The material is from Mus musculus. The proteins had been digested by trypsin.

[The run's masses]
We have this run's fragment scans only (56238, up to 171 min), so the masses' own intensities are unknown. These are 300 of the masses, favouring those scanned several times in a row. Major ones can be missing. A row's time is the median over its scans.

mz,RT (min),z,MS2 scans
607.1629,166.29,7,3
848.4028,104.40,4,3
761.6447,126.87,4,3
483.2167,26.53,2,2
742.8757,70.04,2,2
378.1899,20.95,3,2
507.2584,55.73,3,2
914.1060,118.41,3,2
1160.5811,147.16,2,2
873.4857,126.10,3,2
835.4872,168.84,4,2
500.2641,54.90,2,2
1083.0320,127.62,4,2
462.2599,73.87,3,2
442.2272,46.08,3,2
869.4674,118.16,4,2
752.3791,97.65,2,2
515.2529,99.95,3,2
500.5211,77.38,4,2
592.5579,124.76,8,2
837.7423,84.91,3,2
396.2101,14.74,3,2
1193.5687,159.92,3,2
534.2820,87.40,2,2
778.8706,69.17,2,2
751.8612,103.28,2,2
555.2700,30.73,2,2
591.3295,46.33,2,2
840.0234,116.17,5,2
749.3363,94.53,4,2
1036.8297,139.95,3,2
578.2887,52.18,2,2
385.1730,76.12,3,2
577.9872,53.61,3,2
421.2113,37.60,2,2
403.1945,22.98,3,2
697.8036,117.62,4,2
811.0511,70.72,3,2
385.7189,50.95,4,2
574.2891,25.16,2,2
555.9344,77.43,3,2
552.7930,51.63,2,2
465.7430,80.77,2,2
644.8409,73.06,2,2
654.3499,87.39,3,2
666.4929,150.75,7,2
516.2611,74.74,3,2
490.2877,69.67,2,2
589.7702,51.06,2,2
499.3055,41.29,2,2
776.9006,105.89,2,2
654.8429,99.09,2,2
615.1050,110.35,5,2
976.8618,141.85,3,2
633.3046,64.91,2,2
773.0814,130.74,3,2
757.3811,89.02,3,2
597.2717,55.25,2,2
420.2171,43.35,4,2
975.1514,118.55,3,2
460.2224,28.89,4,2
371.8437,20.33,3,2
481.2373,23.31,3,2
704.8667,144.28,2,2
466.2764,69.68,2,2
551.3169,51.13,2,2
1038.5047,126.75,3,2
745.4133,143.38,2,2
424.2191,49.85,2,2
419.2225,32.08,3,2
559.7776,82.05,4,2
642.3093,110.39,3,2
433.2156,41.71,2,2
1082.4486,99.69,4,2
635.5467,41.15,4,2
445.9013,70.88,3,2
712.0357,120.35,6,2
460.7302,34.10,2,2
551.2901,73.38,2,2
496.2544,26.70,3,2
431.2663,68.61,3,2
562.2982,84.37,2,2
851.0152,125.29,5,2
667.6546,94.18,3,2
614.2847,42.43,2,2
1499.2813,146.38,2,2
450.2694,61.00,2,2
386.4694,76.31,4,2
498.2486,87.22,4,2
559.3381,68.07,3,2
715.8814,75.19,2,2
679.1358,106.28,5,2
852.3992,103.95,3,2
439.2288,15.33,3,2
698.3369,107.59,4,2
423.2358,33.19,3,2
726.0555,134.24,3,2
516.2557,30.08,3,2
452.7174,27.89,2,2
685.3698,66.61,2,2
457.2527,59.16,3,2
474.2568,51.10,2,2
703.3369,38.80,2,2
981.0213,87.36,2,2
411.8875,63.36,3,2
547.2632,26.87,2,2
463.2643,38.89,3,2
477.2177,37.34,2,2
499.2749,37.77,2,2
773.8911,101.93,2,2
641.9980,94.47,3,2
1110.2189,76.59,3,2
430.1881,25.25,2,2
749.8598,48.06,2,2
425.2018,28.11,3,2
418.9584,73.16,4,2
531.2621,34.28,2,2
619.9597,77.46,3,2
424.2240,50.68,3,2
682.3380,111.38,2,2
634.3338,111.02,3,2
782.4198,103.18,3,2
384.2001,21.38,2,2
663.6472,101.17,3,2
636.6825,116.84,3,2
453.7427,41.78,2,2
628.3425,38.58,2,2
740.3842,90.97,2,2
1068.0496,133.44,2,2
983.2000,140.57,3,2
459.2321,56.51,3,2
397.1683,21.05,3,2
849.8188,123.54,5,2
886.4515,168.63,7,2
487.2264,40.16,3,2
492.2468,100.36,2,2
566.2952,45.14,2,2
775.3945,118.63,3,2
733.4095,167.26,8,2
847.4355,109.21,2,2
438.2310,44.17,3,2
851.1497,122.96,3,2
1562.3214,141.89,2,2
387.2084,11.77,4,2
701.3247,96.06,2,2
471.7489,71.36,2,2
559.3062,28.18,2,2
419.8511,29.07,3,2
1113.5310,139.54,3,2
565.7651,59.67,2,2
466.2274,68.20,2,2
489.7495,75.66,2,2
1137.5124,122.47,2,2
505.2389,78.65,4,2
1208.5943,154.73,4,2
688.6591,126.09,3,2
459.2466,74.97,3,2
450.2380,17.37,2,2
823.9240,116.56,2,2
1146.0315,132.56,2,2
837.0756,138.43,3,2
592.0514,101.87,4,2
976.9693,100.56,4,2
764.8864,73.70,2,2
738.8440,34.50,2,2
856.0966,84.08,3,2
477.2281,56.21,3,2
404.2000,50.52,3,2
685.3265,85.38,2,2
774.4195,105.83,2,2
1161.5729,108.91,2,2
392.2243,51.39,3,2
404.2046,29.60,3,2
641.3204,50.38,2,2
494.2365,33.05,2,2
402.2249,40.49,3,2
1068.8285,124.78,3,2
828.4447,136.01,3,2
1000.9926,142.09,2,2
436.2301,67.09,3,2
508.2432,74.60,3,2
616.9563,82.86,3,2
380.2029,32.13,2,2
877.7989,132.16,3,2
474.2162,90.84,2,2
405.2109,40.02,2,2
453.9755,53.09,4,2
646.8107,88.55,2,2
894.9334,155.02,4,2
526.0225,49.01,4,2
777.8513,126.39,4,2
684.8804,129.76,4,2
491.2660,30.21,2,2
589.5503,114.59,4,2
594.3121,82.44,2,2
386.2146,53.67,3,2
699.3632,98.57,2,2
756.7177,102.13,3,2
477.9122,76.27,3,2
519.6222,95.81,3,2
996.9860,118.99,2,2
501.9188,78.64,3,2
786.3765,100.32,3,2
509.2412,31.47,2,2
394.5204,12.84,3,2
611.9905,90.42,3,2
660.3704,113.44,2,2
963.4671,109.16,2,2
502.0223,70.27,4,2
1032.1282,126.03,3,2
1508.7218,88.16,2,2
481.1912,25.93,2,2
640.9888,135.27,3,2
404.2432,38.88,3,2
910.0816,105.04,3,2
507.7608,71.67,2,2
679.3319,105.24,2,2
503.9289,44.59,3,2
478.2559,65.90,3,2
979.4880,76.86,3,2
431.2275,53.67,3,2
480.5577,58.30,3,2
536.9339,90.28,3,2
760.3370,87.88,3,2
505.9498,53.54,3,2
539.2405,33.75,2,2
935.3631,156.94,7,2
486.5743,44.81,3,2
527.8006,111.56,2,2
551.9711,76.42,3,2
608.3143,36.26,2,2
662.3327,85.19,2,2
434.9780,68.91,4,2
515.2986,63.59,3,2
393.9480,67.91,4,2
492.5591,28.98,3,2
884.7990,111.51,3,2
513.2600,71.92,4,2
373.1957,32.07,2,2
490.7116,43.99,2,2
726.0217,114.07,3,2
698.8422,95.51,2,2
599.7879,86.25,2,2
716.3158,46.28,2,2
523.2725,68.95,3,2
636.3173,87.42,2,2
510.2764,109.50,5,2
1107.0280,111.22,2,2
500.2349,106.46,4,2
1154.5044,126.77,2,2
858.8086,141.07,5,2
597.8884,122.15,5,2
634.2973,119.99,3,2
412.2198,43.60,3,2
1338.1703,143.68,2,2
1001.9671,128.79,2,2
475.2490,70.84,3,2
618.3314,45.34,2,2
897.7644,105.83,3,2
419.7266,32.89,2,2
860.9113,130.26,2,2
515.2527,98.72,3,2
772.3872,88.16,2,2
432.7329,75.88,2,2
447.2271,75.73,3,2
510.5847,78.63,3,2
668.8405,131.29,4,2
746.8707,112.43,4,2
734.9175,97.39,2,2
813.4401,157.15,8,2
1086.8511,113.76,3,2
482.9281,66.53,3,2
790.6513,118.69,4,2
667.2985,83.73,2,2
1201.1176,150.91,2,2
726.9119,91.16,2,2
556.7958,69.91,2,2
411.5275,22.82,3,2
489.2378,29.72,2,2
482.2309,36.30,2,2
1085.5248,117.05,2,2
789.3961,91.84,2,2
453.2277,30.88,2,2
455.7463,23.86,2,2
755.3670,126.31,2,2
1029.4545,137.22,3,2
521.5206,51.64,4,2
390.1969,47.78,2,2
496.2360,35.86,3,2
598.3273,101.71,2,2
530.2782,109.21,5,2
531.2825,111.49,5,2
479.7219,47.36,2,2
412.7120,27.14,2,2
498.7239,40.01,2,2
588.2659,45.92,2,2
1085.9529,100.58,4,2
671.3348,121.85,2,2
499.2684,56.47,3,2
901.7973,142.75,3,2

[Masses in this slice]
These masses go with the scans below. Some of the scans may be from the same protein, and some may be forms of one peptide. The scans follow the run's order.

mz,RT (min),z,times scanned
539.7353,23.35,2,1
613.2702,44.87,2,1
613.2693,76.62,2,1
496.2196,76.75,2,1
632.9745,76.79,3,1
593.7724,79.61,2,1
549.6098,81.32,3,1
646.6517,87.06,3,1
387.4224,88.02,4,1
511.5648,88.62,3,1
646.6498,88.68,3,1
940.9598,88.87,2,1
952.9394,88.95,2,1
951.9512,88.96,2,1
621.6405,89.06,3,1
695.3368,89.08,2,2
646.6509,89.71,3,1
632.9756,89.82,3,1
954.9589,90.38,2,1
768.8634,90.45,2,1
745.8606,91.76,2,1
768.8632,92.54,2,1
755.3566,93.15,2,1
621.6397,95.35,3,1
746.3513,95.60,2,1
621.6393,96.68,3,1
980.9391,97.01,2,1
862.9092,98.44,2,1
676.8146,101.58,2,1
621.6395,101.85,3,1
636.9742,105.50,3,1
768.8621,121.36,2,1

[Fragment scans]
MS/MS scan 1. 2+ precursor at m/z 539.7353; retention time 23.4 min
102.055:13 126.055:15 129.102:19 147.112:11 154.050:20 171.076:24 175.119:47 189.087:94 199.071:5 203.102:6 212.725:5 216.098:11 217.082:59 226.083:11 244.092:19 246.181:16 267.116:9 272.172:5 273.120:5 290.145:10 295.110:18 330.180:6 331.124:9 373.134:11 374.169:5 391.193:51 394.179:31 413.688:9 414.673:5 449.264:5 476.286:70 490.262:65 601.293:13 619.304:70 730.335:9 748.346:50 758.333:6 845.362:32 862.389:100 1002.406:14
Best match: SENEEVTDR (prob. 99%)
Source protein: Sarcoplasmic/endoplasmic reticulum calcium ATPase 1 (Atp2a1, Q8R429)
Peak annotations: {"imm(E)": 102.055, "y(1)": 175.119, "a(2)": 189.087, "b(2)-H2O": 199.071, "EN-CO internal": 216.098, "b(2)": 217.082, "EN-H2O internal": 226.083, "EN internal": 244.092, "y(2)-NH3": 273.120, "y(2)": 290.145, "b(3)": 331.124, "ENE internal": 373.134, "y(3)-NH3": 374.169, "y(3)": 391.193, "y(4)": 490.262, "y(5)-H2O": 601.293, "y(5)": 619.304, "y(6)-H2O": 730.335, "y(6)": 748.346, "y(7)-NH3": 845.362, "y(7)": 862.389}

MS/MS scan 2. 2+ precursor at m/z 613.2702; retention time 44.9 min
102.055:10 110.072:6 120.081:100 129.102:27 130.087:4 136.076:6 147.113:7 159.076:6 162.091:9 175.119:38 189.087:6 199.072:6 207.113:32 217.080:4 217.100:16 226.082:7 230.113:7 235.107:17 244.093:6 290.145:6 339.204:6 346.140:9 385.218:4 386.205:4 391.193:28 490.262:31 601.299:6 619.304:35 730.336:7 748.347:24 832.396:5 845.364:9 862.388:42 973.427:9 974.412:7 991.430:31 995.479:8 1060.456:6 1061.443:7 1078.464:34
Relative to scan 1, this peptide measures about 147.07 Da heavier. The peaks in common include scan 1's y(1), y(2), y(3), y(4), y(5), y(6) and y(7).
Best match: FSENEEVTDR (prob. 99%)
Source protein: Sarcoplasmic/endoplasmic reticulum calcium ATPase 1 (Atp2a1, Q8R429)
Peak annotations: {"imm(E)": 102.055, "imm(F)": 120.081, "y(1)": 175.119, "SE-CO internal": 189.087, "SE-H2O internal": 199.072, "a(2)": 207.113, "SE internal": 217.080, "b(2)-H2O": 217.100, "EN-H2O internal": 226.082, "b(2)": 235.107, "EN internal": 244.093, "y(2)": 290.145, "b(3)-H2O": 346.140, "y(3)": 391.193, "y(4)": 490.262, "y(5)-H2O": 601.299, "y(5)": 619.304, "y(6)-H2O": 730.336, "y(6)": 748.347, "y(7)-NH3": 845.364, "y(7)": 862.388, "y(8)-H2O": 973.427, "y(8)-NH3": 974.412, "y(8)": 991.430, "y(9)-H2O": 1060.456, "y(9)-NH3": 1061.443, "y(9)": 1078.464}

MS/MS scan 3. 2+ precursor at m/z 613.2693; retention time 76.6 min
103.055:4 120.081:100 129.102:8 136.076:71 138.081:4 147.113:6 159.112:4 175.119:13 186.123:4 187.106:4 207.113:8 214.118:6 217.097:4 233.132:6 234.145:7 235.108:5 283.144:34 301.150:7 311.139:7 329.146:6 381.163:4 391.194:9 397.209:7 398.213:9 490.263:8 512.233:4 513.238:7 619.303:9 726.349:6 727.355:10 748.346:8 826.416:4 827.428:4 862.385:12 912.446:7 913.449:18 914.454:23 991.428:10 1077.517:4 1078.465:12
The same precursor as scan 2, but 32 min later. The peaks in common include scan 2's y(1), y(3), y(4), y(5), y(6), y(7), y(8) and y(9).
Best match: FSENEEVTDR (prob. 99%)
Source protein: Sarcoplasmic/endoplasmic reticulum calcium ATPase 1 (Atp2a1, Q8R429)
Peak annotations: {"imm(F)": 120.081, "y(1)": 175.119, "a(2)": 207.113, "b(2)-H2O": 217.097, "b(2)": 235.108, "y(5)-H2O²⁺": 301.150, "y(3)": 391.194, "y(4)": 490.263, "y(5)": 619.303, "y(6)": 748.346, "y(7)": 862.385, "y(8)": 991.428, "y(9)": 1078.465}

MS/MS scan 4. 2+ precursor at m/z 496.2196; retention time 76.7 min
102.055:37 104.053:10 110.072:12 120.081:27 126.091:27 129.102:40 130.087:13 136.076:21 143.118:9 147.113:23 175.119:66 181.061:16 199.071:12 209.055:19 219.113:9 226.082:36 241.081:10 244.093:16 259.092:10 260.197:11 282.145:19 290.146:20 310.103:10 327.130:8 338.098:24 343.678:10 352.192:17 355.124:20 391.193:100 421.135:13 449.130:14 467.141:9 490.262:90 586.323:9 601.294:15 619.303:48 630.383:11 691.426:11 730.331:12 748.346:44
Against scan 1, the neutral mass is about 87.03 Da lighter. Shared peaks include scan 1's y(1), y(2), y(3), y(4), y(5) and y(6). Moved by the same mass: scan 1's b(3) to 244.093 (b(2) here).
Best match: ENEEVTDR (prob. 99%)
Source protein: Sarcoplasmic/endoplasmic reticulum calcium ATPase 1 (Atp2a1, Q8R429)
Peak annotations: {"a(1)": 102.055, "y(1)": 175.119, "b(2)-H2O": 226.082, "EE-H2O internal": 241.081, "b(2)": 244.093, "EE internal": 259.092, "y(2)": 290.146, "b(3)-H2O": 355.124, "y(3)": 391.193, "y(4)": 490.262, "y(5)-H2O": 601.294, "y(5)": 619.303, "y(6)-H2O": 730.331, "y(6)": 748.346}

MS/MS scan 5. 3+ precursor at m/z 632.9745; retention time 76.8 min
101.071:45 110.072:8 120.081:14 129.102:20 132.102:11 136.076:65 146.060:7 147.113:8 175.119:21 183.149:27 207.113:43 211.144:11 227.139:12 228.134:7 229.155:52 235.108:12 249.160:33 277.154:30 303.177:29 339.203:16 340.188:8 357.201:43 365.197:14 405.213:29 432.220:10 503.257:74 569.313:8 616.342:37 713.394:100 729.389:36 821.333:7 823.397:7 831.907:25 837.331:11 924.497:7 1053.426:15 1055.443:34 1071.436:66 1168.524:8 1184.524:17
Best match: AYTGREFDDLP(+15.99)LAEQR (prob. 30%)
Source protein: Sarcoplasmic/endoplasmic reticulum calcium ATPase 1 (Atp2a1, Q8R429), if the peptide is right
Peak annotations: {"imm(Q)": 101.071, "imm(F)": 120.081, "imm(Y)": 136.076, "y(1)": 175.119, "a(2)": 207.113, "LP(+15.99) internal": 227.139, "b(2)": 235.108, "y(2)": 303.177, "y(6)²⁺": 365.197, "y(3)": 432.220, "y(4)": 503.257, "y(5)": 616.342, "y(6)": 729.389, "y(14)-NH3²⁺": 823.397, "y(14)²⁺": 831.907, "b(9)": 1055.443, "b(10)": 1168.524}

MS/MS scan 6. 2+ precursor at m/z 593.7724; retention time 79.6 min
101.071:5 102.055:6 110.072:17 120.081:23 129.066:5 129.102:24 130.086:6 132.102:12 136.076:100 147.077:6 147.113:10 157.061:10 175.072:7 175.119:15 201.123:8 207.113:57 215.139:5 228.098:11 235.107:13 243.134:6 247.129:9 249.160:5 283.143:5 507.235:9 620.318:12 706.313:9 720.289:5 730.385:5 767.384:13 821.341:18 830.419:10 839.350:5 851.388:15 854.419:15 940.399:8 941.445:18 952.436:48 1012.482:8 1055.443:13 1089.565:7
Best match: AYTGREFDDL (prob. 70%)
Source protein: Sarcoplasmic/endoplasmic reticulum calcium ATPase 1 (Atp2a1, Q8R429) (or a close relative), if the peptide is right
Peak annotations: {"imm(E)": 102.055, "imm(F)": 120.081, "y(1)": 132.102, "imm(Y)": 136.076, "a(2)": 207.113, "b(2)": 235.107, "y(2)": 247.129, "y(7)": 851.388, "y(8)": 952.436, "b(9)": 1055.443}

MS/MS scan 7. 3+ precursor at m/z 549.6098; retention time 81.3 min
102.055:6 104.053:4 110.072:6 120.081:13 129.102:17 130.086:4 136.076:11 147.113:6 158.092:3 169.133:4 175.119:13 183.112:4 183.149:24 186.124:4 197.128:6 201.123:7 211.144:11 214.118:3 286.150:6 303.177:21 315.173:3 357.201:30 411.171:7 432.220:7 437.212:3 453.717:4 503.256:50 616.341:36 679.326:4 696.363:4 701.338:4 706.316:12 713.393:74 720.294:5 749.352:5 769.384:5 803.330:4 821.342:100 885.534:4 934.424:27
Best match: TGREFDDLPLAEQR (prob. 99%)
Source protein: Sarcoplasmic/endoplasmic reticulum calcium ATPase 1 (Atp2a1, Q8R429)
Peak annotations: {"imm(E)": 102.055, "imm(F)": 120.081, "b(3)²⁺": 158.092, "y(1)": 175.119, "LP-CO internal": 183.149, "LP internal": 211.144, "y(2)-NH3": 286.150, "y(2)": 303.177, "b(3)": 315.173, "y(6)²⁺": 357.201, "b(7)²⁺": 411.171, "y(3)": 432.220, "y(4)": 503.256, "y(5)": 616.341, "y(6)-NH3": 696.363, "b(6)": 706.316, "y(6)": 713.393, "b(7)-H2O": 803.330, "b(7)": 821.342, "b(8)": 934.424}

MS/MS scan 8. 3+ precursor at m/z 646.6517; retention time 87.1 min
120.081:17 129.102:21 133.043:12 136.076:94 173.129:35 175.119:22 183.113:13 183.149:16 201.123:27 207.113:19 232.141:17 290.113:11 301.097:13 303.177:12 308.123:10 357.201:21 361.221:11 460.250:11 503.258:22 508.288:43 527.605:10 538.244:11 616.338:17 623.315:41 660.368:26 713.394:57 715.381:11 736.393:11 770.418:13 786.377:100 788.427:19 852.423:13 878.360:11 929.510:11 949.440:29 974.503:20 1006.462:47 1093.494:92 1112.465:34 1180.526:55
Best match: AYTGRE(+57.02)FDDLPLAEQR (prob. 15%); AYTGREFDD(+57.02)LPLAEQR (prob. 10%); AYTGREFD(+57.02)DLPLAEQR (prob. 10%)
Source protein: Sarcoplasmic/endoplasmic reticulum calcium ATPase 1 (Atp2a1, Q8R429), if the peptide is right
Peak annotations, assuming the first: {"imm(F)": 120.081, "imm(Y)": 136.076, "y(1)": 175.119, "a(2)": 207.113, "y(2)": 303.177, "y(6)²⁺": 357.201, "y(4)": 503.258, "y(5)": 616.338, "y(6)": 713.394, "y(14)²⁺": 852.423, "b(9)": 1112.465}

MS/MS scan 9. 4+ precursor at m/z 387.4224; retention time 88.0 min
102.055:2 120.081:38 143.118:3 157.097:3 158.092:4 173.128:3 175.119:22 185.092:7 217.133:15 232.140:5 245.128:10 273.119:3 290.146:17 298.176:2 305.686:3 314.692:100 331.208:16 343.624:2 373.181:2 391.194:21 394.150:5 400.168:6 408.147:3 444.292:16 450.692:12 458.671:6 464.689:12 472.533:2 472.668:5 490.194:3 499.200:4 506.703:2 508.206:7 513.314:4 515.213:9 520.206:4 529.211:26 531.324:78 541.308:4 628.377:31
Best match: IGIFSENEEVTDR and a calcium ion in place of two protons (+37.947 Da), position not fixed by the fragments (prob. 40%)
Source protein: Sarcoplasmic/endoplasmic reticulum calcium ATPase 1 (Atp2a1, Q8R429), if the peptide is right
Peak annotations: {"imm(E)": 102.055, "imm(F)": 120.081, "a(2)": 143.118, "y(1)-NH3": 158.092, "y(1)": 175.119, "y(2)-NH3": 273.119, "y(2)": 290.146, "y(3)-H2O": 373.181, "y(3)": 391.194}

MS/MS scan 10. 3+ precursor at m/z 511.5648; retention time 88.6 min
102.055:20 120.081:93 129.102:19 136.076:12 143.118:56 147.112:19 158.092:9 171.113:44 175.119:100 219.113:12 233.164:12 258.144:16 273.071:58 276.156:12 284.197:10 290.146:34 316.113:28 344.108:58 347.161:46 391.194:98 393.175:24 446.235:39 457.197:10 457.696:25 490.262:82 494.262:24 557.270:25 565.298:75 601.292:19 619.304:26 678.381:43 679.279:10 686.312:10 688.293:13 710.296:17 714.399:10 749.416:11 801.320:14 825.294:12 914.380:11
Compared with scan 2, the neutral mass is about 307.15 Da heavier. Recurring here: scan 2's y(1), y(2), y(3), y(4) and y(5).
Best match: IGIFSENEEVTDR and an aluminium ion in place of three protons (+23.958 Da), position not fixed by the fragments (prob. 90%)
Source protein: Sarcoplasmic/endoplasmic reticulum calcium ATPase 1 (Atp2a1, Q8R429)
Peak annotations: {"imm(E)": 102.055, "imm(F)": 120.081, "a(2)": 143.118, "y(1)-NH3": 158.092, "b(2)": 171.113, "y(1)": 175.119, "b(3)": 284.197, "y(2)": 290.146, "y(3)": 391.194, "y(4)": 490.262, "y(5)-H2O": 601.292, "y(5)": 619.304, "y(12)²⁺": 710.296, "b(8)": 914.380}

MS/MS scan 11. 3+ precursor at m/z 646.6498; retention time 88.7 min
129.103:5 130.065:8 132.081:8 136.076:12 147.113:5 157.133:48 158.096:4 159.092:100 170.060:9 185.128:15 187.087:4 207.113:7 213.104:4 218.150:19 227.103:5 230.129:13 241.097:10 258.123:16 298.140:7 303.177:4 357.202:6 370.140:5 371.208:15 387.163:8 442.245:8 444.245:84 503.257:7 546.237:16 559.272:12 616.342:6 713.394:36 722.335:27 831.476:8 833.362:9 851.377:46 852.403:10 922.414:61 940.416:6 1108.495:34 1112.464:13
Best match: AYTGREFDD(+57.02)LPLAEQR (prob. 25%); (+57.02)-AYTGREFDDLPLAEQR (prob. 10%)
Source protein: Sarcoplasmic/endoplasmic reticulum calcium ATPase 1 (Atp2a1, Q8R429), if the peptide is right
Peak annotations, assuming the first: {"imm(Y)": 136.076, "a(2)": 207.113, "y(2)": 303.177, "y(6)²⁺": 357.202, "y(4)": 503.257, "y(5)": 616.342, "y(6)": 713.394, "b(8)-H2O": 922.414, "b(8)": 940.416, "b(9)": 1112.464}

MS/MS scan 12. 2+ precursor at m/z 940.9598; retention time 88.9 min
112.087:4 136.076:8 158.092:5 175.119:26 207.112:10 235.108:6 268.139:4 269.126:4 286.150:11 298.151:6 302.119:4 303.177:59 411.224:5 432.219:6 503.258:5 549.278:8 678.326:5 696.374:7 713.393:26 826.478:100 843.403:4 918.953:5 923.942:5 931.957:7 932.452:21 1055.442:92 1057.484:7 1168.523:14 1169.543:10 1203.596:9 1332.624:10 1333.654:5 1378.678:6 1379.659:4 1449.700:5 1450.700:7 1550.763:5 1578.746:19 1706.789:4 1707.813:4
Compared with scan 7, this peptide measures about 234.10 Da heavier. Recurring here: that scan's y(1), y(2), y(3), y(4) and y(6). Shifted by that mass: that scan's b(3) to 549.278 (b(5) here), b(7) to 1055.442 (b(9) here), b(8) to 1168.523 (b(10) here).
Best match: AYTGREFDDLPLAEQR (prob. 99%)
Source protein: Sarcoplasmic/endoplasmic reticulum calcium ATPase 1 (Atp2a1, Q8R429)
Peak annotations: {"imm(R-NH3)": 112.087, "imm(Y)": 136.076, "y(1)-NH3": 158.092, "y(1)": 175.119, "a(2)": 207.112, "b(2)": 235.108, "y(2)-NH3": 286.150, "y(2)": 303.177, "PLAE internal": 411.224, "y(3)": 432.219, "y(4)": 503.258, "b(5)": 549.278, "b(6)": 678.326, "y(6)-NH3": 696.374, "y(6)": 713.393, "y(7)": 826.478, "precursor-H2O²⁺": 931.957, "precursor-NH3²⁺": 932.452, "b(9)": 1055.442, "b(10)": 1168.523, "y(10)": 1203.596, "b(12)": 1378.678, "b(13)": 1449.700, "b(13)+i": 1450.700, "b(14)": 1578.746, "b(15)": 1706.789}

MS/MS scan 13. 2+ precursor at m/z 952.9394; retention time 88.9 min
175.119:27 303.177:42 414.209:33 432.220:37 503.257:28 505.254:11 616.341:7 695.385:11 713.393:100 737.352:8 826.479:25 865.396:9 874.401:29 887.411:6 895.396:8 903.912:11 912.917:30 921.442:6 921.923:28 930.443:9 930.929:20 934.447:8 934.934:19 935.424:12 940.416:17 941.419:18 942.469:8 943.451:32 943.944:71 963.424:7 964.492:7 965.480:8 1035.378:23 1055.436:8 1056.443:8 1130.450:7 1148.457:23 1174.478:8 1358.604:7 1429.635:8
Compared with scan 12, the neutral mass is about 23.96 Da heavier. The peaks in common include that scan's y(1), y(2), y(3), y(4), y(6) and y(7).
Best match: AYTGREFDDLPLAEQR with an aluminium ion in place of three protons (+23.958 Da) (unlocalised) (prob. 90%)
Source protein: Sarcoplasmic/endoplasmic reticulum calcium ATPase 1 (Atp2a1, Q8R429)
Peak annotations: {"y(1)": 175.119, "y(2)": 303.177, "y(3)-H2O": 414.209, "y(3)": 432.220, "y(4)": 503.257, "y(5)": 616.341, "y(6)-H2O": 695.385, "y(6)": 713.393, "y(7)": 826.479, "b(8)": 940.416, "b(8)+i": 941.419, "b(10)-H2O": 1174.478}

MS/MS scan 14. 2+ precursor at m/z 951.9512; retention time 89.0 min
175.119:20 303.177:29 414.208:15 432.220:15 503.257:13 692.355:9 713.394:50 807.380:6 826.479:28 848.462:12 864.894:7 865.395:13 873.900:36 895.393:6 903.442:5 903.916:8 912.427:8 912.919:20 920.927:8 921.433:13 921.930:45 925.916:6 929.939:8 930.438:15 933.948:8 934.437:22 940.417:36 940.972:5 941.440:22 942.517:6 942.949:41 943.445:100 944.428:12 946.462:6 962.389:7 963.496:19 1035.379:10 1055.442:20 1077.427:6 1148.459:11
Best match: AYTGREFDDLPLAEQR with a sodium ion in place of a proton (+21.982 Da); the site is not settled (prob. 40%)
Source protein: Sarcoplasmic/endoplasmic reticulum calcium ATPase 1 (Atp2a1, Q8R429), if the peptide is right
Peak annotations: {"y(1)": 175.119, "y(2)": 303.177, "y(3)-H2O": 414.208, "y(3)": 432.220, "y(4)": 503.257, "y(6)": 713.394, "b(7)-H2O": 807.380, "y(7)": 826.479, "b(15)²⁺": 864.894, "b(15)²⁺+i": 865.395, "a(8)": 912.427, "b(8)": 940.417, "precursor-H2O²⁺": 942.949, "precursor-NH3²⁺": 943.445, "y(8)-NH3": 946.462, "y(8)": 963.496, "b(9)": 1077.427}

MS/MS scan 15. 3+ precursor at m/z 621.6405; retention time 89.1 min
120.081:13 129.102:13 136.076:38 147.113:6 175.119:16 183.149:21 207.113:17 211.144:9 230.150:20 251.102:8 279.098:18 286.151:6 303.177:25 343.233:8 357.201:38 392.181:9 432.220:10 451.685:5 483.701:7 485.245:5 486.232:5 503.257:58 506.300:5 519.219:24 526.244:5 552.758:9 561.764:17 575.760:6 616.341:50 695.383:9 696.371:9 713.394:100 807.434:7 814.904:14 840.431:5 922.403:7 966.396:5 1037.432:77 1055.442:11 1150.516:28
Best match: AYTGREFD(-18.01)DLPLAEQR (prob. 50%); AYT(-18.01)GREFDDLPLAEQR (prob. 20%); AYTGRE(-18.01)FDDLPLAEQR (prob. 15%); AYTGREFDD(-18.01)LPLAEQR (prob. 5%)
Source protein: Sarcoplasmic/endoplasmic reticulum calcium ATPase 1 (Atp2a1, Q8R429)
Peak annotations, assuming the first: {"imm(F)": 120.081, "imm(Y)": 136.076, "y(1)": 175.119, "LP-CO internal": 183.149, "a(2)": 207.113, "LP internal": 211.144, "y(2)-NH3": 286.151, "y(2)": 303.177, "y(6)²⁺": 357.201, "y(3)": 432.220, "y(4)-H2O": 485.245, "y(4)-NH3": 486.232, "y(4)": 503.257, "b(9)²⁺": 519.219, "b(10)²⁺": 575.760, "y(5)": 616.341, "y(6)-H2O": 695.383, "y(6)-NH3": 696.371, "y(6)": 713.394, "y(14)²⁺": 814.904, "b(8)": 922.403, "b(9)": 1037.432, "b(10)": 1150.516}

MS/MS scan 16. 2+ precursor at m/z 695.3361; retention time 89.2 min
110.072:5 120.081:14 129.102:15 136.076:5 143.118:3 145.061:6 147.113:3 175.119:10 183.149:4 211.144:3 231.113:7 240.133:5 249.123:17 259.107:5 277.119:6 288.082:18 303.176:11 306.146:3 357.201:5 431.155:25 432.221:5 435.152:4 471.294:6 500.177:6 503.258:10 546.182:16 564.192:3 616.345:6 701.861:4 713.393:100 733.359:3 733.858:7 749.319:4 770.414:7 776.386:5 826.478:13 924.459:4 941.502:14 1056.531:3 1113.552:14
Relative to scan 7, this peptide measures about 257.15 Da lighter. The peaks in common include scan 7's y(1), y(2), y(3), y(4), y(5), y(6) and y(6)²⁺. Moved by the same mass: scan 7's b(7) to 564.192 (b(4) here).
Best match: EFD(+57.02)DLPLAEQR (prob. 75%)
Source protein: Sarcoplasmic/endoplasmic reticulum calcium ATPase 1 (Atp2a1, Q8R429), if the peptide is right
Peak annotations: {"imm(F)": 120.081, "y(1)": 175.119, "LP-CO internal": 183.149, "LP internal": 211.144, "a(2)": 249.123, "b(2)-H2O": 259.107, "b(2)": 277.119, "D(+57.02)D internal": 288.082, "y(2)": 303.176, "y(6)²⁺": 357.201, "b(3)-H2O": 431.155, "y(3)": 432.221, "FD(+57.02)D internal": 435.152, "y(4)": 503.258, "b(4)-H2O": 546.182, "b(4)": 564.192, "y(5)": 616.345, "y(6)": 713.393, "y(7)": 826.478, "y(8)": 941.502, "y(9)": 1113.552}

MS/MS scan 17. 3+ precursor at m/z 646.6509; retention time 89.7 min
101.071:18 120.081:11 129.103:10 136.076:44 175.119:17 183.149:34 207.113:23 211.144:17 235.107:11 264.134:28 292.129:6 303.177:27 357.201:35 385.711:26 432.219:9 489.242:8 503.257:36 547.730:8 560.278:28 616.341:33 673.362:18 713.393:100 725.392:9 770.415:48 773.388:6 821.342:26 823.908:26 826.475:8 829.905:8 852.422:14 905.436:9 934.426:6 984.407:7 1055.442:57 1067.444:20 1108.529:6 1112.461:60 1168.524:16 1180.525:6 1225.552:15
Relative to scan 12, this peptide measures about 57.03 Da heavier. Recurring here: that scan's y(1), y(2), y(3), y(4), y(6) and y(7). Moved by the same mass: that scan's b(2) to 292.129, b(9) to 1112.461, b(10) to 1225.552.
Best match: (+57.02)-AYTGREFDDLPLAEQR (prob. 80%)
Source protein: Sarcoplasmic/endoplasmic reticulum calcium ATPase 1 (Atp2a1, Q8R429), if the peptide is right
Peak annotations: {"a(1)": 101.071, "imm(F)": 120.081, "imm(Y)": 136.076, "y(1)": 175.119, "LP-CO internal": 183.149, "LP internal": 211.144, "a(2)": 264.134, "b(2)": 292.129, "y(2)": 303.177, "y(6)²⁺": 357.201, "y(3)": 432.219, "y(4)": 503.257, "b(9)-H2O²⁺": 547.730, "y(5)": 616.341, "y(6)": 713.393, "y(13)²⁺": 773.388, "y(14)²⁺": 823.908, "y(7)": 826.475, "y(15)²⁺": 905.436, "b(9)": 1112.461, "b(10)": 1225.552}

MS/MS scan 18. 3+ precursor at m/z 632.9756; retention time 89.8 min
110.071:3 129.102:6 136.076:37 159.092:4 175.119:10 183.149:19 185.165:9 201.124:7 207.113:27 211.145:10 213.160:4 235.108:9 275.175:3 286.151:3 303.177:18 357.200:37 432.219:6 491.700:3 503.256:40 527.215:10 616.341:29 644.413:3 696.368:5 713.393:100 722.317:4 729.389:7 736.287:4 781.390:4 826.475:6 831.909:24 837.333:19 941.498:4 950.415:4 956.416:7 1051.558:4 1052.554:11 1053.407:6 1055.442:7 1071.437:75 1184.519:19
Best match: none found

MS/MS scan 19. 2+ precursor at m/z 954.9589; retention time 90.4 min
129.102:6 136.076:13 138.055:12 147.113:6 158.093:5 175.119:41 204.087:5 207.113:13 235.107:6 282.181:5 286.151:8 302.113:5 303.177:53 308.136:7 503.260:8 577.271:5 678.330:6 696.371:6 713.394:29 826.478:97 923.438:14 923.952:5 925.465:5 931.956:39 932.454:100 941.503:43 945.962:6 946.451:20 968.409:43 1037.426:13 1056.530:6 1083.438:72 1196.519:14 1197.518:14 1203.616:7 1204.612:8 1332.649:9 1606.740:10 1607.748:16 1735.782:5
Relative to scan 12, the neutral mass is about 28.00 Da heavier. Shared peaks include scan 12's y(1), y(2), y(4), y(6) and y(7). Shifted by that mass: scan 12's b(5) to 577.271, b(9) to 1083.438, b(10) to 1196.519, b(14) to 1606.740.
Best match: (+27.99)-AYTGREFDDLPLAEQR (prob. 65%); AYT(+27.99)GREFDDLPLAEQR (prob. 25%)
Source protein: Sarcoplasmic/endoplasmic reticulum calcium ATPase 1 (Atp2a1, Q8R429)
Peak annotations, assuming the first: {"imm(Y)": 136.076, "y(1)-NH3": 158.093, "y(1)": 175.119, "a(2)": 235.107, "PLA internal": 282.181, "y(2)-NH3": 286.151, "y(2)": 303.177, "y(4)": 503.260, "b(5)": 577.271, "y(6)-NH3": 696.371, "y(6)": 713.394, "y(7)": 826.478, "y(8)": 941.503, "precursor-H2O²⁺": 945.962, "precursor-NH3²⁺": 946.451, "b(8)": 968.409, "y(9)": 1056.530, "b(9)": 1083.438, "b(10)": 1196.519, "b(10)+i": 1197.518, "y(11)": 1332.649, "b(14)": 1606.740, "b(14)+i": 1607.748}

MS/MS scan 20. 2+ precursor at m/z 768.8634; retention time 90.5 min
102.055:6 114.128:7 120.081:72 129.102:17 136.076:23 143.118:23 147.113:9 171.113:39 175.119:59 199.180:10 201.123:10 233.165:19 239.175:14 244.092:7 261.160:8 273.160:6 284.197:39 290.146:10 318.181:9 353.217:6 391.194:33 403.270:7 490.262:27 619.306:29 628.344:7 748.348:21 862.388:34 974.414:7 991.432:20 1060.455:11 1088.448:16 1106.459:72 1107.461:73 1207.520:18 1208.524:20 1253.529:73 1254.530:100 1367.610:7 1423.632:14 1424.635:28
Compared with scan 10, the neutral mass is about 4.04 Da heavier. Shared peaks include that scan's b(2), b(3), y(1), y(2), y(3), y(4) and y(5).
Best match: IGIFS(+27.99)ENEEVTDR (prob. 90%)
Source protein: Sarcoplasmic/endoplasmic reticulum calcium ATPase 1 (Atp2a1, Q8R429)
Peak annotations: {"imm(E)": 102.055, "imm(F)": 120.081, "a(2)": 143.118, "b(2)": 171.113, "y(1)": 175.119, "VT internal": 201.123, "IF-CO internal": 233.165, "EN internal": 244.092, "IF internal": 261.160, "b(3)": 284.197, "y(2)": 290.146, "GIF internal": 318.181, "y(3)": 391.194, "y(4)": 490.262, "y(5)": 619.306, "y(6)": 748.348, "y(7)": 862.388, "y(8)-NH3": 974.414, "y(8)": 991.432, "y(9)-H2O": 1088.448, "y(9)": 1106.459, "y(9)+i": 1107.461, "y(10)": 1253.529, "y(10)+i": 1254.530, "y(12)": 1423.632}

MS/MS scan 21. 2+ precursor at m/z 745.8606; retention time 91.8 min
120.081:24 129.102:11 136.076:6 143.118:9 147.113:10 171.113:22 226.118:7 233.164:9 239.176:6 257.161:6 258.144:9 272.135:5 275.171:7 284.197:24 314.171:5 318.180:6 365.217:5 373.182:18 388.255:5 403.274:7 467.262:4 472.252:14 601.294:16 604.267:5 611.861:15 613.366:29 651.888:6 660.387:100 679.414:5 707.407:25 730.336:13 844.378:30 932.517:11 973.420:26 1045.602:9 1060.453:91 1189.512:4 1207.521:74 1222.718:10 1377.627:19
Against scan 20, the neutral mass is about 46.01 Da lighter. Recurring here: that scan's b(2) and b(3). Shifted by that mass: that scan's y(9) to 1060.453, y(10) to 1207.521, y(12) to 1377.627.
Best match: IGIFSENEEVTD(-18.01)R (prob. 85%)
Source protein: Sarcoplasmic/endoplasmic reticulum calcium ATPase 1 (Atp2a1, Q8R429)
Peak annotations: {"imm(F)": 120.081, "a(2)": 143.118, "b(2)": 171.113, "y(2)": 272.135, "b(3)": 284.197, "GIF internal": 318.180, "y(3)": 373.182, "y(4)": 472.252, "y(5)": 601.294, "y(10)²⁺": 604.267, "y(6)": 730.336, "y(7)": 844.378, "y(8)": 973.420, "y(9)": 1060.453, "y(10)-H2O": 1189.512, "y(10)": 1207.521, "y(12)": 1377.627}

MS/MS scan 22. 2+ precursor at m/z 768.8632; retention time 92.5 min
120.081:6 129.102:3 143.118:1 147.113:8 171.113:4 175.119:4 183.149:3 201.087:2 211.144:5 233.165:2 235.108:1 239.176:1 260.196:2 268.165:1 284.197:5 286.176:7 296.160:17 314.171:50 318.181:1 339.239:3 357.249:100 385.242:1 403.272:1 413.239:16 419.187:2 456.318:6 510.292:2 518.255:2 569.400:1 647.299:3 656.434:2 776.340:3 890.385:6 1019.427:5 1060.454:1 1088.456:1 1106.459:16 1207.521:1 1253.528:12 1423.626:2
Same precursor as scan 20, but 2 min later. A modification may sit on another residue here, which would move the fragments between the two sites. Shared peaks include that scan's b(2), b(3), y(1), y(9), y(10) and y(12).
Best match: IGIFSENEEVT(+27.99)DR (prob. 90%)
Source protein: Sarcoplasmic/endoplasmic reticulum calcium ATPase 1 (Atp2a1, Q8R429)
Peak annotations: {"imm(F)": 120.081, "a(2)": 143.118, "b(2)": 171.113, "y(1)": 175.119, "b(3)": 284.197, "GIF internal": 318.181, "y(3)": 419.187, "y(4)": 518.255, "y(5)": 647.299, "y(6)": 776.340, "y(7)": 890.385, "y(8)": 1019.427, "y(9)-H2O": 1088.456, "y(9)": 1106.459, "y(10)": 1253.528, "y(12)": 1423.626}

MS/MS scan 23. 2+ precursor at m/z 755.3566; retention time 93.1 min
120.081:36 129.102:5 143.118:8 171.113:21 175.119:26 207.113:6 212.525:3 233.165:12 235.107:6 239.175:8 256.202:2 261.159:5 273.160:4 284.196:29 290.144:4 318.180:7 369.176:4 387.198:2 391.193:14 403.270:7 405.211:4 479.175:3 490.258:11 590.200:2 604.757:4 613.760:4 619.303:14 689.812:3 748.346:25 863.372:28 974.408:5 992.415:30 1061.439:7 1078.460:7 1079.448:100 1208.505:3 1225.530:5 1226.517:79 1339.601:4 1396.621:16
Relative to scan 21, the neutral mass is about 18.99 Da heavier. Recurring here: scan 21's b(2) and b(3). Moved by the same mass, divided by the ion's charge: scan 21's y(7) to 863.372, y(8) to 992.415, y(9) to 1079.448, y(10) to 1226.517, y(10)²⁺ to 613.760.
Best match: IGIFSEN(+0.98)EEVTDR (prob. 99%)
Source protein: Sarcoplasmic/endoplasmic reticulum calcium ATPase 1 (Atp2a1, Q8R429)
Peak annotations: {"imm(F)": 120.081, "a(2)": 143.118, "b(2)": 171.113, "y(1)": 175.119, "FS-CO internal": 207.113, "IF-CO internal": 233.165, "FS internal": 235.107, "a(3)": 256.202, "IF internal": 261.159, "b(3)": 284.196, "y(2)": 290.144, "GIF internal": 318.180, "y(3)": 391.193, "GIFS internal": 405.211, "FSEN(+0.98) internal": 479.175, "y(4)": 490.258, "y(10)-H2O²⁺": 604.757, "y(10)²⁺": 613.760, "y(5)": 619.303, "y(12)-H2O²⁺": 689.812, "y(6)": 748.346, "y(7)": 863.372, "y(8)-H2O": 974.408, "y(8)": 992.415, "y(9)-H2O": 1061.439, "y(9)": 1079.448, "y(10)-H2O": 1208.505, "y(10)": 1226.517, "y(11)": 1339.601, "y(12)": 1396.621}

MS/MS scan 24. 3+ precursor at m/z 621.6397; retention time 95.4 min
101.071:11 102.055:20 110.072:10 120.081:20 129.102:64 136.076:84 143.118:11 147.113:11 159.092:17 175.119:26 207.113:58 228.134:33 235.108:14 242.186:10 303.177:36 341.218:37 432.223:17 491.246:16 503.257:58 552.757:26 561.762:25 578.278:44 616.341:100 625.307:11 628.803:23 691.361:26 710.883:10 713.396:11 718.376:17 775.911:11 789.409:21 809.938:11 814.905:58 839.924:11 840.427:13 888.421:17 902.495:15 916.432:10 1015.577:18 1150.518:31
Best match: AYTGREFDD(-18.01)LPLAEQR (prob. 15%); AYTGREFD(-18.01)DLPLAEQR (prob. 15%); AYT(-18.01)GREFDDLPLAEQR (prob. 5%)
Source protein: Sarcoplasmic/endoplasmic reticulum calcium ATPase 1 (Atp2a1, Q8R429), if the peptide is right
Peak annotations, assuming the first: {"imm(Q)": 101.071, "imm(E)": 102.055, "imm(F)": 120.081, "imm(Y)": 136.076, "y(1)": 175.119, "a(2)": 207.113, "b(2)": 235.108, "y(2)": 303.177, "y(3)": 432.223, "y(4)": 503.257, "y(5)": 616.341, "y(6)": 713.396, "y(14)²⁺": 814.905, "b(10)": 1150.518}

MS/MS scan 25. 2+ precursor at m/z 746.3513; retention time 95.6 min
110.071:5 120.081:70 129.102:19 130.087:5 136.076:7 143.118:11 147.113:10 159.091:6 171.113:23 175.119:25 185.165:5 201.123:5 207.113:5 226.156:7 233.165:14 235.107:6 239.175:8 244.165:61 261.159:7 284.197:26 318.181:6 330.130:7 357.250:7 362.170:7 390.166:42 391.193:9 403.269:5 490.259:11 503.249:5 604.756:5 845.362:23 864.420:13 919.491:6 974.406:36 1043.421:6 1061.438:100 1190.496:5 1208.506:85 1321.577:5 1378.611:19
Relative to scan 21, the neutral mass is about 0.98 Da heavier. Shared peaks include scan 21's b(2) and b(3). Moved by the same mass, divided by the ion's charge: scan 21's y(7) to 845.362, y(8) to 974.406, y(9) to 1061.438, y(10) to 1208.506, y(10)²⁺ to 604.756.
Best match: IGIFSEN(-17.03)EEVTDR (prob. 70%)
Source protein: Sarcoplasmic/endoplasmic reticulum calcium ATPase 1 (Atp2a1, Q8R429), if the peptide is right
Peak annotations: {"imm(F)": 120.081, "a(2)": 143.118, "b(2)": 171.113, "y(1)": 175.119, "VT internal": 201.123, "FS-CO internal": 207.113, "IF-CO internal": 233.165, "FS internal": 235.107, "IF internal": 261.159, "b(3)": 284.197, "GIF internal": 318.181, "y(3)": 391.193, "y(4)": 490.259, "y(10)²⁺": 604.756, "y(7)": 845.362, "y(8)": 974.406, "y(9)-H2O": 1043.421, "y(9)": 1061.438, "y(10)-H2O": 1190.496, "y(10)": 1208.506, "y(12)": 1378.611}

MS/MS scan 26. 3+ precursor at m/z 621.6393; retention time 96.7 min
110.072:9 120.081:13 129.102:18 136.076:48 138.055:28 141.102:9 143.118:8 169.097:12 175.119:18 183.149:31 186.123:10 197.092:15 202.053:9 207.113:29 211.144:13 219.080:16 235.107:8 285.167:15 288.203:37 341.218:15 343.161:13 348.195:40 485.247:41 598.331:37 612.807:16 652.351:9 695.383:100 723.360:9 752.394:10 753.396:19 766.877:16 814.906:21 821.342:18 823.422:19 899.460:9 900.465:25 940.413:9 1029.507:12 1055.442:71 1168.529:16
Best match: AYTGREFDDLPLAE(-18.01)QR (prob. 35%)
Source protein: Sarcoplasmic/endoplasmic reticulum calcium ATPase 1 (Atp2a1, Q8R429), if the peptide is right
Peak annotations: {"imm(F)": 120.081, "imm(Y)": 136.076, "y(1)": 175.119, "LP-CO internal": 183.149, "a(2)": 207.113, "LP internal": 211.144, "b(2)": 235.107, "y(2)-H2O": 285.167, "y(6)²⁺": 348.195, "y(4)": 485.247, "y(5)": 598.331, "y(6)": 695.383, "y(14)²⁺": 814.906, "b(8)": 940.413, "b(9)": 1055.442, "b(10)": 1168.529}

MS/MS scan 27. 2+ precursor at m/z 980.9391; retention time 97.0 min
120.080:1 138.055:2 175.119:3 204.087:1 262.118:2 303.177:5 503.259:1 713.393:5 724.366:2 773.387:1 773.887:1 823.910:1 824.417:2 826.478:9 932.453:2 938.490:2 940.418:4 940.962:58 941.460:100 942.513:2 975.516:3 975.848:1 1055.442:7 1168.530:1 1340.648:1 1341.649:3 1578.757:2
Compared with scan 12, this peptide measures about 79.96 Da heavier. The peaks in common include that scan's y(1), y(2), y(4), y(6) and y(7).
Best match: AY(+79.97)TGREFDDLPLAEQR (prob. 75%); AYT(+79.97)GREFDDLPLAEQR (prob. 5%)
Source protein: Sarcoplasmic/endoplasmic reticulum calcium ATPase 1 (Atp2a1, Q8R429), if the peptide is right
Peak annotations, assuming the first: {"imm(F)": 120.080, "y(1)": 175.119, "y(2)": 303.177, "y(4)": 503.259, "y(6)": 713.393, "y(13)²⁺": 773.387, "y(13)²⁺+i": 773.887, "y(14)²⁺": 823.910, "y(14)²⁺+i": 824.417, "y(7)": 826.478}

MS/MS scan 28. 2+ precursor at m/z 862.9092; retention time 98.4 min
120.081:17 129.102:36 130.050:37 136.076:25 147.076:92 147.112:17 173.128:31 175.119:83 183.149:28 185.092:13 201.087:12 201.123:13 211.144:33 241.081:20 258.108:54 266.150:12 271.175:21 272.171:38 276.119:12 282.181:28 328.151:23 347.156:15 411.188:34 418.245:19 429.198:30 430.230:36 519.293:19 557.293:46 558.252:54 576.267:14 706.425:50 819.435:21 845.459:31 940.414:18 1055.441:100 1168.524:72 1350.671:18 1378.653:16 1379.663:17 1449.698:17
Against scan 12, the neutral mass is about 156.10 Da lighter. Recurring here: scan 12's b(9), b(10), b(12) and b(13). Moved by the same mass: scan 12's y(2) to 147.076 (y(1) here), y(3) to 276.119 (y(2) here), y(4) to 347.156 (y(3) here), y(6) to 557.293 (y(5) here).
Best match: AYTGREFDDLPLAEQ (prob. 90%)
Source protein: Sarcoplasmic/endoplasmic reticulum calcium ATPase 1 (Atp2a1, Q8R429)
Peak annotations: {"imm(F)": 120.081, "y(1)-NH3": 130.050, "imm(Y)": 136.076, "y(1)": 147.076, "LP-CO internal": 183.149, "AE internal": 201.087, "LP internal": 211.144, "y(2)-H2O": 258.108, "y(2)": 276.119, "PLA internal": 282.181, "y(3)": 347.156, "y(5)": 557.293, "b(8)": 940.414, "b(9)": 1055.441, "b(10)": 1168.524, "a(12)": 1350.671, "b(12)": 1378.653, "b(12)+i": 1379.663, "b(13)": 1449.698}

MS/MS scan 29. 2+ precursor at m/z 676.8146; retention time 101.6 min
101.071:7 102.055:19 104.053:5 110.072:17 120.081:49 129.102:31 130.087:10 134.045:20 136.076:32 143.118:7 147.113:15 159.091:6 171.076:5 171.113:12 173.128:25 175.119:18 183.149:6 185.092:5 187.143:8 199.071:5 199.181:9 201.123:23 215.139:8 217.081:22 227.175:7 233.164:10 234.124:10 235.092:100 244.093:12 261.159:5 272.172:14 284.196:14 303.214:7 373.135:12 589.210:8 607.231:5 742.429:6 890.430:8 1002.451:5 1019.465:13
Relative to scan 21, this peptide measures about 138.09 Da lighter. Shared peaks include scan 21's b(2) and b(3). Shifted by that mass: scan 21's y(2) to 134.045 (y(1) here), y(3) to 235.092 (y(2) here).
Best match: IGIFSENEEVTD (prob. 99%)
Source protein: Sarcoplasmic/endoplasmic reticulum calcium ATPase 1 (Atp2a1, Q8R429)
Peak annotations: {"imm(E)": 102.055, "imm(F)": 120.081, "y(1)": 134.045, "a(2)": 143.118, "b(2)": 171.113, "VT-CO internal": 173.128, "VT internal": 201.123, "y(2)-H2O": 217.081, "IF-CO internal": 233.164, "y(2)": 235.092, "EN internal": 244.093, "IF internal": 261.159, "b(3)": 284.196, "ENE internal": 373.135, "b(8)": 890.430, "b(9)": 1019.465}

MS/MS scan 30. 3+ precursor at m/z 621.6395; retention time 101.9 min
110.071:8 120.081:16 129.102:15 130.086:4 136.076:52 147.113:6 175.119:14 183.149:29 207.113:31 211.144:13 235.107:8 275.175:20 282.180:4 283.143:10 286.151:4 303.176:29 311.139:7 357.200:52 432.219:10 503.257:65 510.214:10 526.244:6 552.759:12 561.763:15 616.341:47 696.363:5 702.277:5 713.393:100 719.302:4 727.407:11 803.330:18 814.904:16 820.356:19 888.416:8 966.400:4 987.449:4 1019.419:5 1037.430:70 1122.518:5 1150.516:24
Best match: AYTGREFD(-18.01)DLPLAEQR (prob. 30%); AYTGREFDD(-18.01)LPLAEQR (prob. 30%); AYT(-18.01)GREFDDLPLAEQR (prob. 10%); AYTGRE(-18.01)FDDLPLAEQR (prob. 10%)
Source protein: Sarcoplasmic/endoplasmic reticulum calcium ATPase 1 (Atp2a1, Q8R429)
Peak annotations, assuming the first: {"imm(F)": 120.081, "imm(Y)": 136.076, "y(1)": 175.119, "LP-CO internal": 183.149, "a(2)": 207.113, "LP internal": 211.144, "b(2)": 235.107, "PLA internal": 282.180, "y(2)-NH3": 286.151, "y(2)": 303.176, "y(6)²⁺": 357.200, "y(3)": 432.219, "y(4)": 503.257, "b(9)-H2O²⁺": 510.214, "y(5)": 616.341, "y(6)-NH3": 696.363, "y(6)": 713.393, "y(14)²⁺": 814.904, "b(9)-H2O": 1019.419, "b(9)": 1037.430, "a(10)": 1122.518, "b(10)": 1150.516}

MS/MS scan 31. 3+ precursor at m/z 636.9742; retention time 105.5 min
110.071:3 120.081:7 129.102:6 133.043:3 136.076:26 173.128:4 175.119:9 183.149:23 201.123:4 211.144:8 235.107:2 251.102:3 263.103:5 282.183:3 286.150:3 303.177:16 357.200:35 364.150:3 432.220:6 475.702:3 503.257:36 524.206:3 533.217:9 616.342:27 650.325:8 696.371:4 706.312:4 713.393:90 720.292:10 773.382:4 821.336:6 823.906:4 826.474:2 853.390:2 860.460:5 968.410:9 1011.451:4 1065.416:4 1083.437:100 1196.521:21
Against scan 12, the neutral mass is about 28.00 Da heavier. Shared peaks include scan 12's y(1), y(2), y(3), y(4), y(6) and y(7). Moved by the same mass: that scan's b(2) to 263.103, b(6) to 706.312, b(9) to 1083.437, b(10) to 1196.521.
Best match: (+27.99)-AYTGREFDDLPLAEQR (prob. 85%)
Source protein: Sarcoplasmic/endoplasmic reticulum calcium ATPase 1 (Atp2a1, Q8R429)
Peak annotations: {"imm(F)": 120.081, "imm(Y)": 136.076, "y(1)": 175.119, "LP-CO internal": 183.149, "LP internal": 211.144, "a(2)": 235.107, "b(2)": 263.103, "PLA internal": 282.183, "y(2)-NH3": 286.150, "y(2)": 303.177, "y(6)²⁺": 357.200, "b(3)": 364.150, "y(3)": 432.220, "b(8)-H2O²⁺": 475.702, "y(4)": 503.257, "b(9)-H2O²⁺": 533.217, "y(5)": 616.342, "y(6)-NH3": 696.371, "b(6)": 706.312, "y(6)": 713.393, "y(13)²⁺": 773.382, "y(14)²⁺": 823.906, "y(7)": 826.474, "b(7)": 853.390, "b(8)": 968.410, "b(9)-H2O": 1065.416, "b(9)": 1083.437, "b(10)": 1196.521}

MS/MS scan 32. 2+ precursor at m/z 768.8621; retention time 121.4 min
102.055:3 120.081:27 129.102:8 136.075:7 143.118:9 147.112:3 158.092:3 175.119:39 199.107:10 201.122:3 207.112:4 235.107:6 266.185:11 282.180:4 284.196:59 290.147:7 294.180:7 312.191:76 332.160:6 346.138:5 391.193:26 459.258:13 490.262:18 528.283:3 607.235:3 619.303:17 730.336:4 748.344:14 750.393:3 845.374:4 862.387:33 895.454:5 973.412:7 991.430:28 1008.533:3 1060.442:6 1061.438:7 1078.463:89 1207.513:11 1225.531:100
Same precursor as scan 20, but 31 min later. A modification may sit on another residue here, which would move the fragments between the two sites. Shared peaks include scan 20's y(1), y(2), y(3), y(4), y(5), y(6), y(7) and y(8).
Best match: (+27.99)-IGIFSENEEVTDR (prob. 85%)
Source protein: Sarcoplasmic/endoplasmic reticulum calcium ATPase 1 (Atp2a1, Q8R429)
Peak annotations: {"imm(E)": 102.055, "imm(F)": 120.081, "y(1)-NH3": 158.092, "y(1)": 175.119, "b(2)": 199.107, "VT internal": 201.122, "FS-CO internal": 207.112, "FS internal": 235.107, "a(3)": 284.196, "y(2)": 290.147, "b(3)-H2O": 294.180, "b(3)": 312.191, "y(3)": 391.193, "b(4)": 459.258, "y(4)": 490.262, "b(5)-H2O": 528.283, "y(5)": 619.303, "y(6)-H2O": 730.336, "y(6)": 748.344, "y(7)": 862.387, "y(8)-H2O": 973.412, "y(8)": 991.430, "y(9)-NH3": 1061.438, "y(9)": 1078.463, "y(10)-H2O": 1207.513, "y(10)": 1225.531}

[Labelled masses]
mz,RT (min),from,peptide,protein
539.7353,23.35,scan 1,SENEEVTDR,Atp2a1
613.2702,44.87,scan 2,FSENEEVTDR,Atp2a1
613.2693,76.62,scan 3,FSENEEVTDR,Atp2a1
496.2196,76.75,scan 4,ENEEVTDR,Atp2a1
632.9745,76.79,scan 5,AYTGREFDDLP(+15.99)LAEQR (only a guess),"Atp2a1, if the peptide is right"
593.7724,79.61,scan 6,AYTGREFDDL (uncertain),"Atp2a1 (or a close relative), if the peptide is right"
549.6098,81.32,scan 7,TGREFDDLPLAEQR,Atp2a1
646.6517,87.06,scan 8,AYTGRE(+57.02)FDDLPLAEQR (only a guess),"Atp2a1, if the peptide is right"
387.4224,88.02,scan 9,IGIFSENEEVTDR with a calcium ion in place of two protons (+37.947 Da); the site is not settled (only a guess),"Atp2a1, if the peptide is right"
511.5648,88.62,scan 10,IGIFSENEEVTDR with an aluminium ion in place of three protons (+23.958 Da); the site is not settled,Atp2a1
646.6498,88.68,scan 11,AYTGREFDD(+57.02)LPLAEQR (only a guess),"Atp2a1, if the peptide is right"
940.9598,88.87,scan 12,AYTGREFDDLPLAEQR,Atp2a1
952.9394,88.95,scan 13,"AYTGREFDDLPLAEQR plus an aluminium ion in place of three protons (+23.958 Da), site not determined",Atp2a1
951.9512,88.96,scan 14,AYTGREFDDLPLAEQR + a sodium ion in place of a proton (+21.982 Da) (site open) (only a guess),"Atp2a1, if the peptide is right"
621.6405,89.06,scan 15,AYTGREFD(-18.01)DLPLAEQR (site uncertain),Atp2a1
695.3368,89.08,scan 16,EFD(+57.02)DLPLAEQR (uncertain),"Atp2a1, if the peptide is right"
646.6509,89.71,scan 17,(+57.02)-AYTGREFDDLPLAEQR (uncertain),"Atp2a1, if the peptide is right"
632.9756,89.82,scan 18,unassigned,-
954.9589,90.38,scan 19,(+27.99)-AYTGREFDDLPLAEQR (site uncertain),Atp2a1
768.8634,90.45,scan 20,IGIFS(+27.99)ENEEVTDR,Atp2a1
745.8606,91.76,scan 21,IGIFSENEEVTD(-18.01)R,Atp2a1
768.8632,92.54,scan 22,IGIFSENEEVT(+27.99)DR,Atp2a1
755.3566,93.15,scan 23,IGIFSEN(+0.98)EEVTDR,Atp2a1
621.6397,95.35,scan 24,AYTGREFDD(-18.01)LPLAEQR (only a guess),"Atp2a1, if the peptide is right"
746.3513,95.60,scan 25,IGIFSEN(-17.03)EEVTDR (uncertain),"Atp2a1, if the peptide is right"
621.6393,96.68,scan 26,AYTGREFDDLPLAE(-18.01)QR (only a guess),"Atp2a1, if the peptide is right"
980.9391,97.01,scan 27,AY(+79.97)TGREFDDLPLAEQR (uncertain),"Atp2a1, if the peptide is right"
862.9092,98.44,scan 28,AYTGREFDDLPLAEQ,Atp2a1
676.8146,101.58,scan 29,IGIFSENEEVTD,Atp2a1
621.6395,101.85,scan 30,AYTGREFD(-18.01)DLPLAEQR (site uncertain),Atp2a1
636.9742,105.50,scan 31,(+27.99)-AYTGREFDDLPLAEQR,Atp2a1
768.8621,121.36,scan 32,(+27.99)-IGIFSENEEVTDR,Atp2a1

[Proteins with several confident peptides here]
- Scans 1, 2, 3, 4, 7, 10, 12, 13, 15, 19, 20, 21, 22, 23, 28, 29, 30, 31 and 32: 8 peptides of Sarcoplasmic/endoplasmic reticulum calcium ATPase 1 (Atp2a1, Q8R429). These scans cover residues 639-667 of its 994 residues. Scans 5, 6, 8, 9, 11, 14, 16, 17, 24, 25, 26 and 27 may belong here too.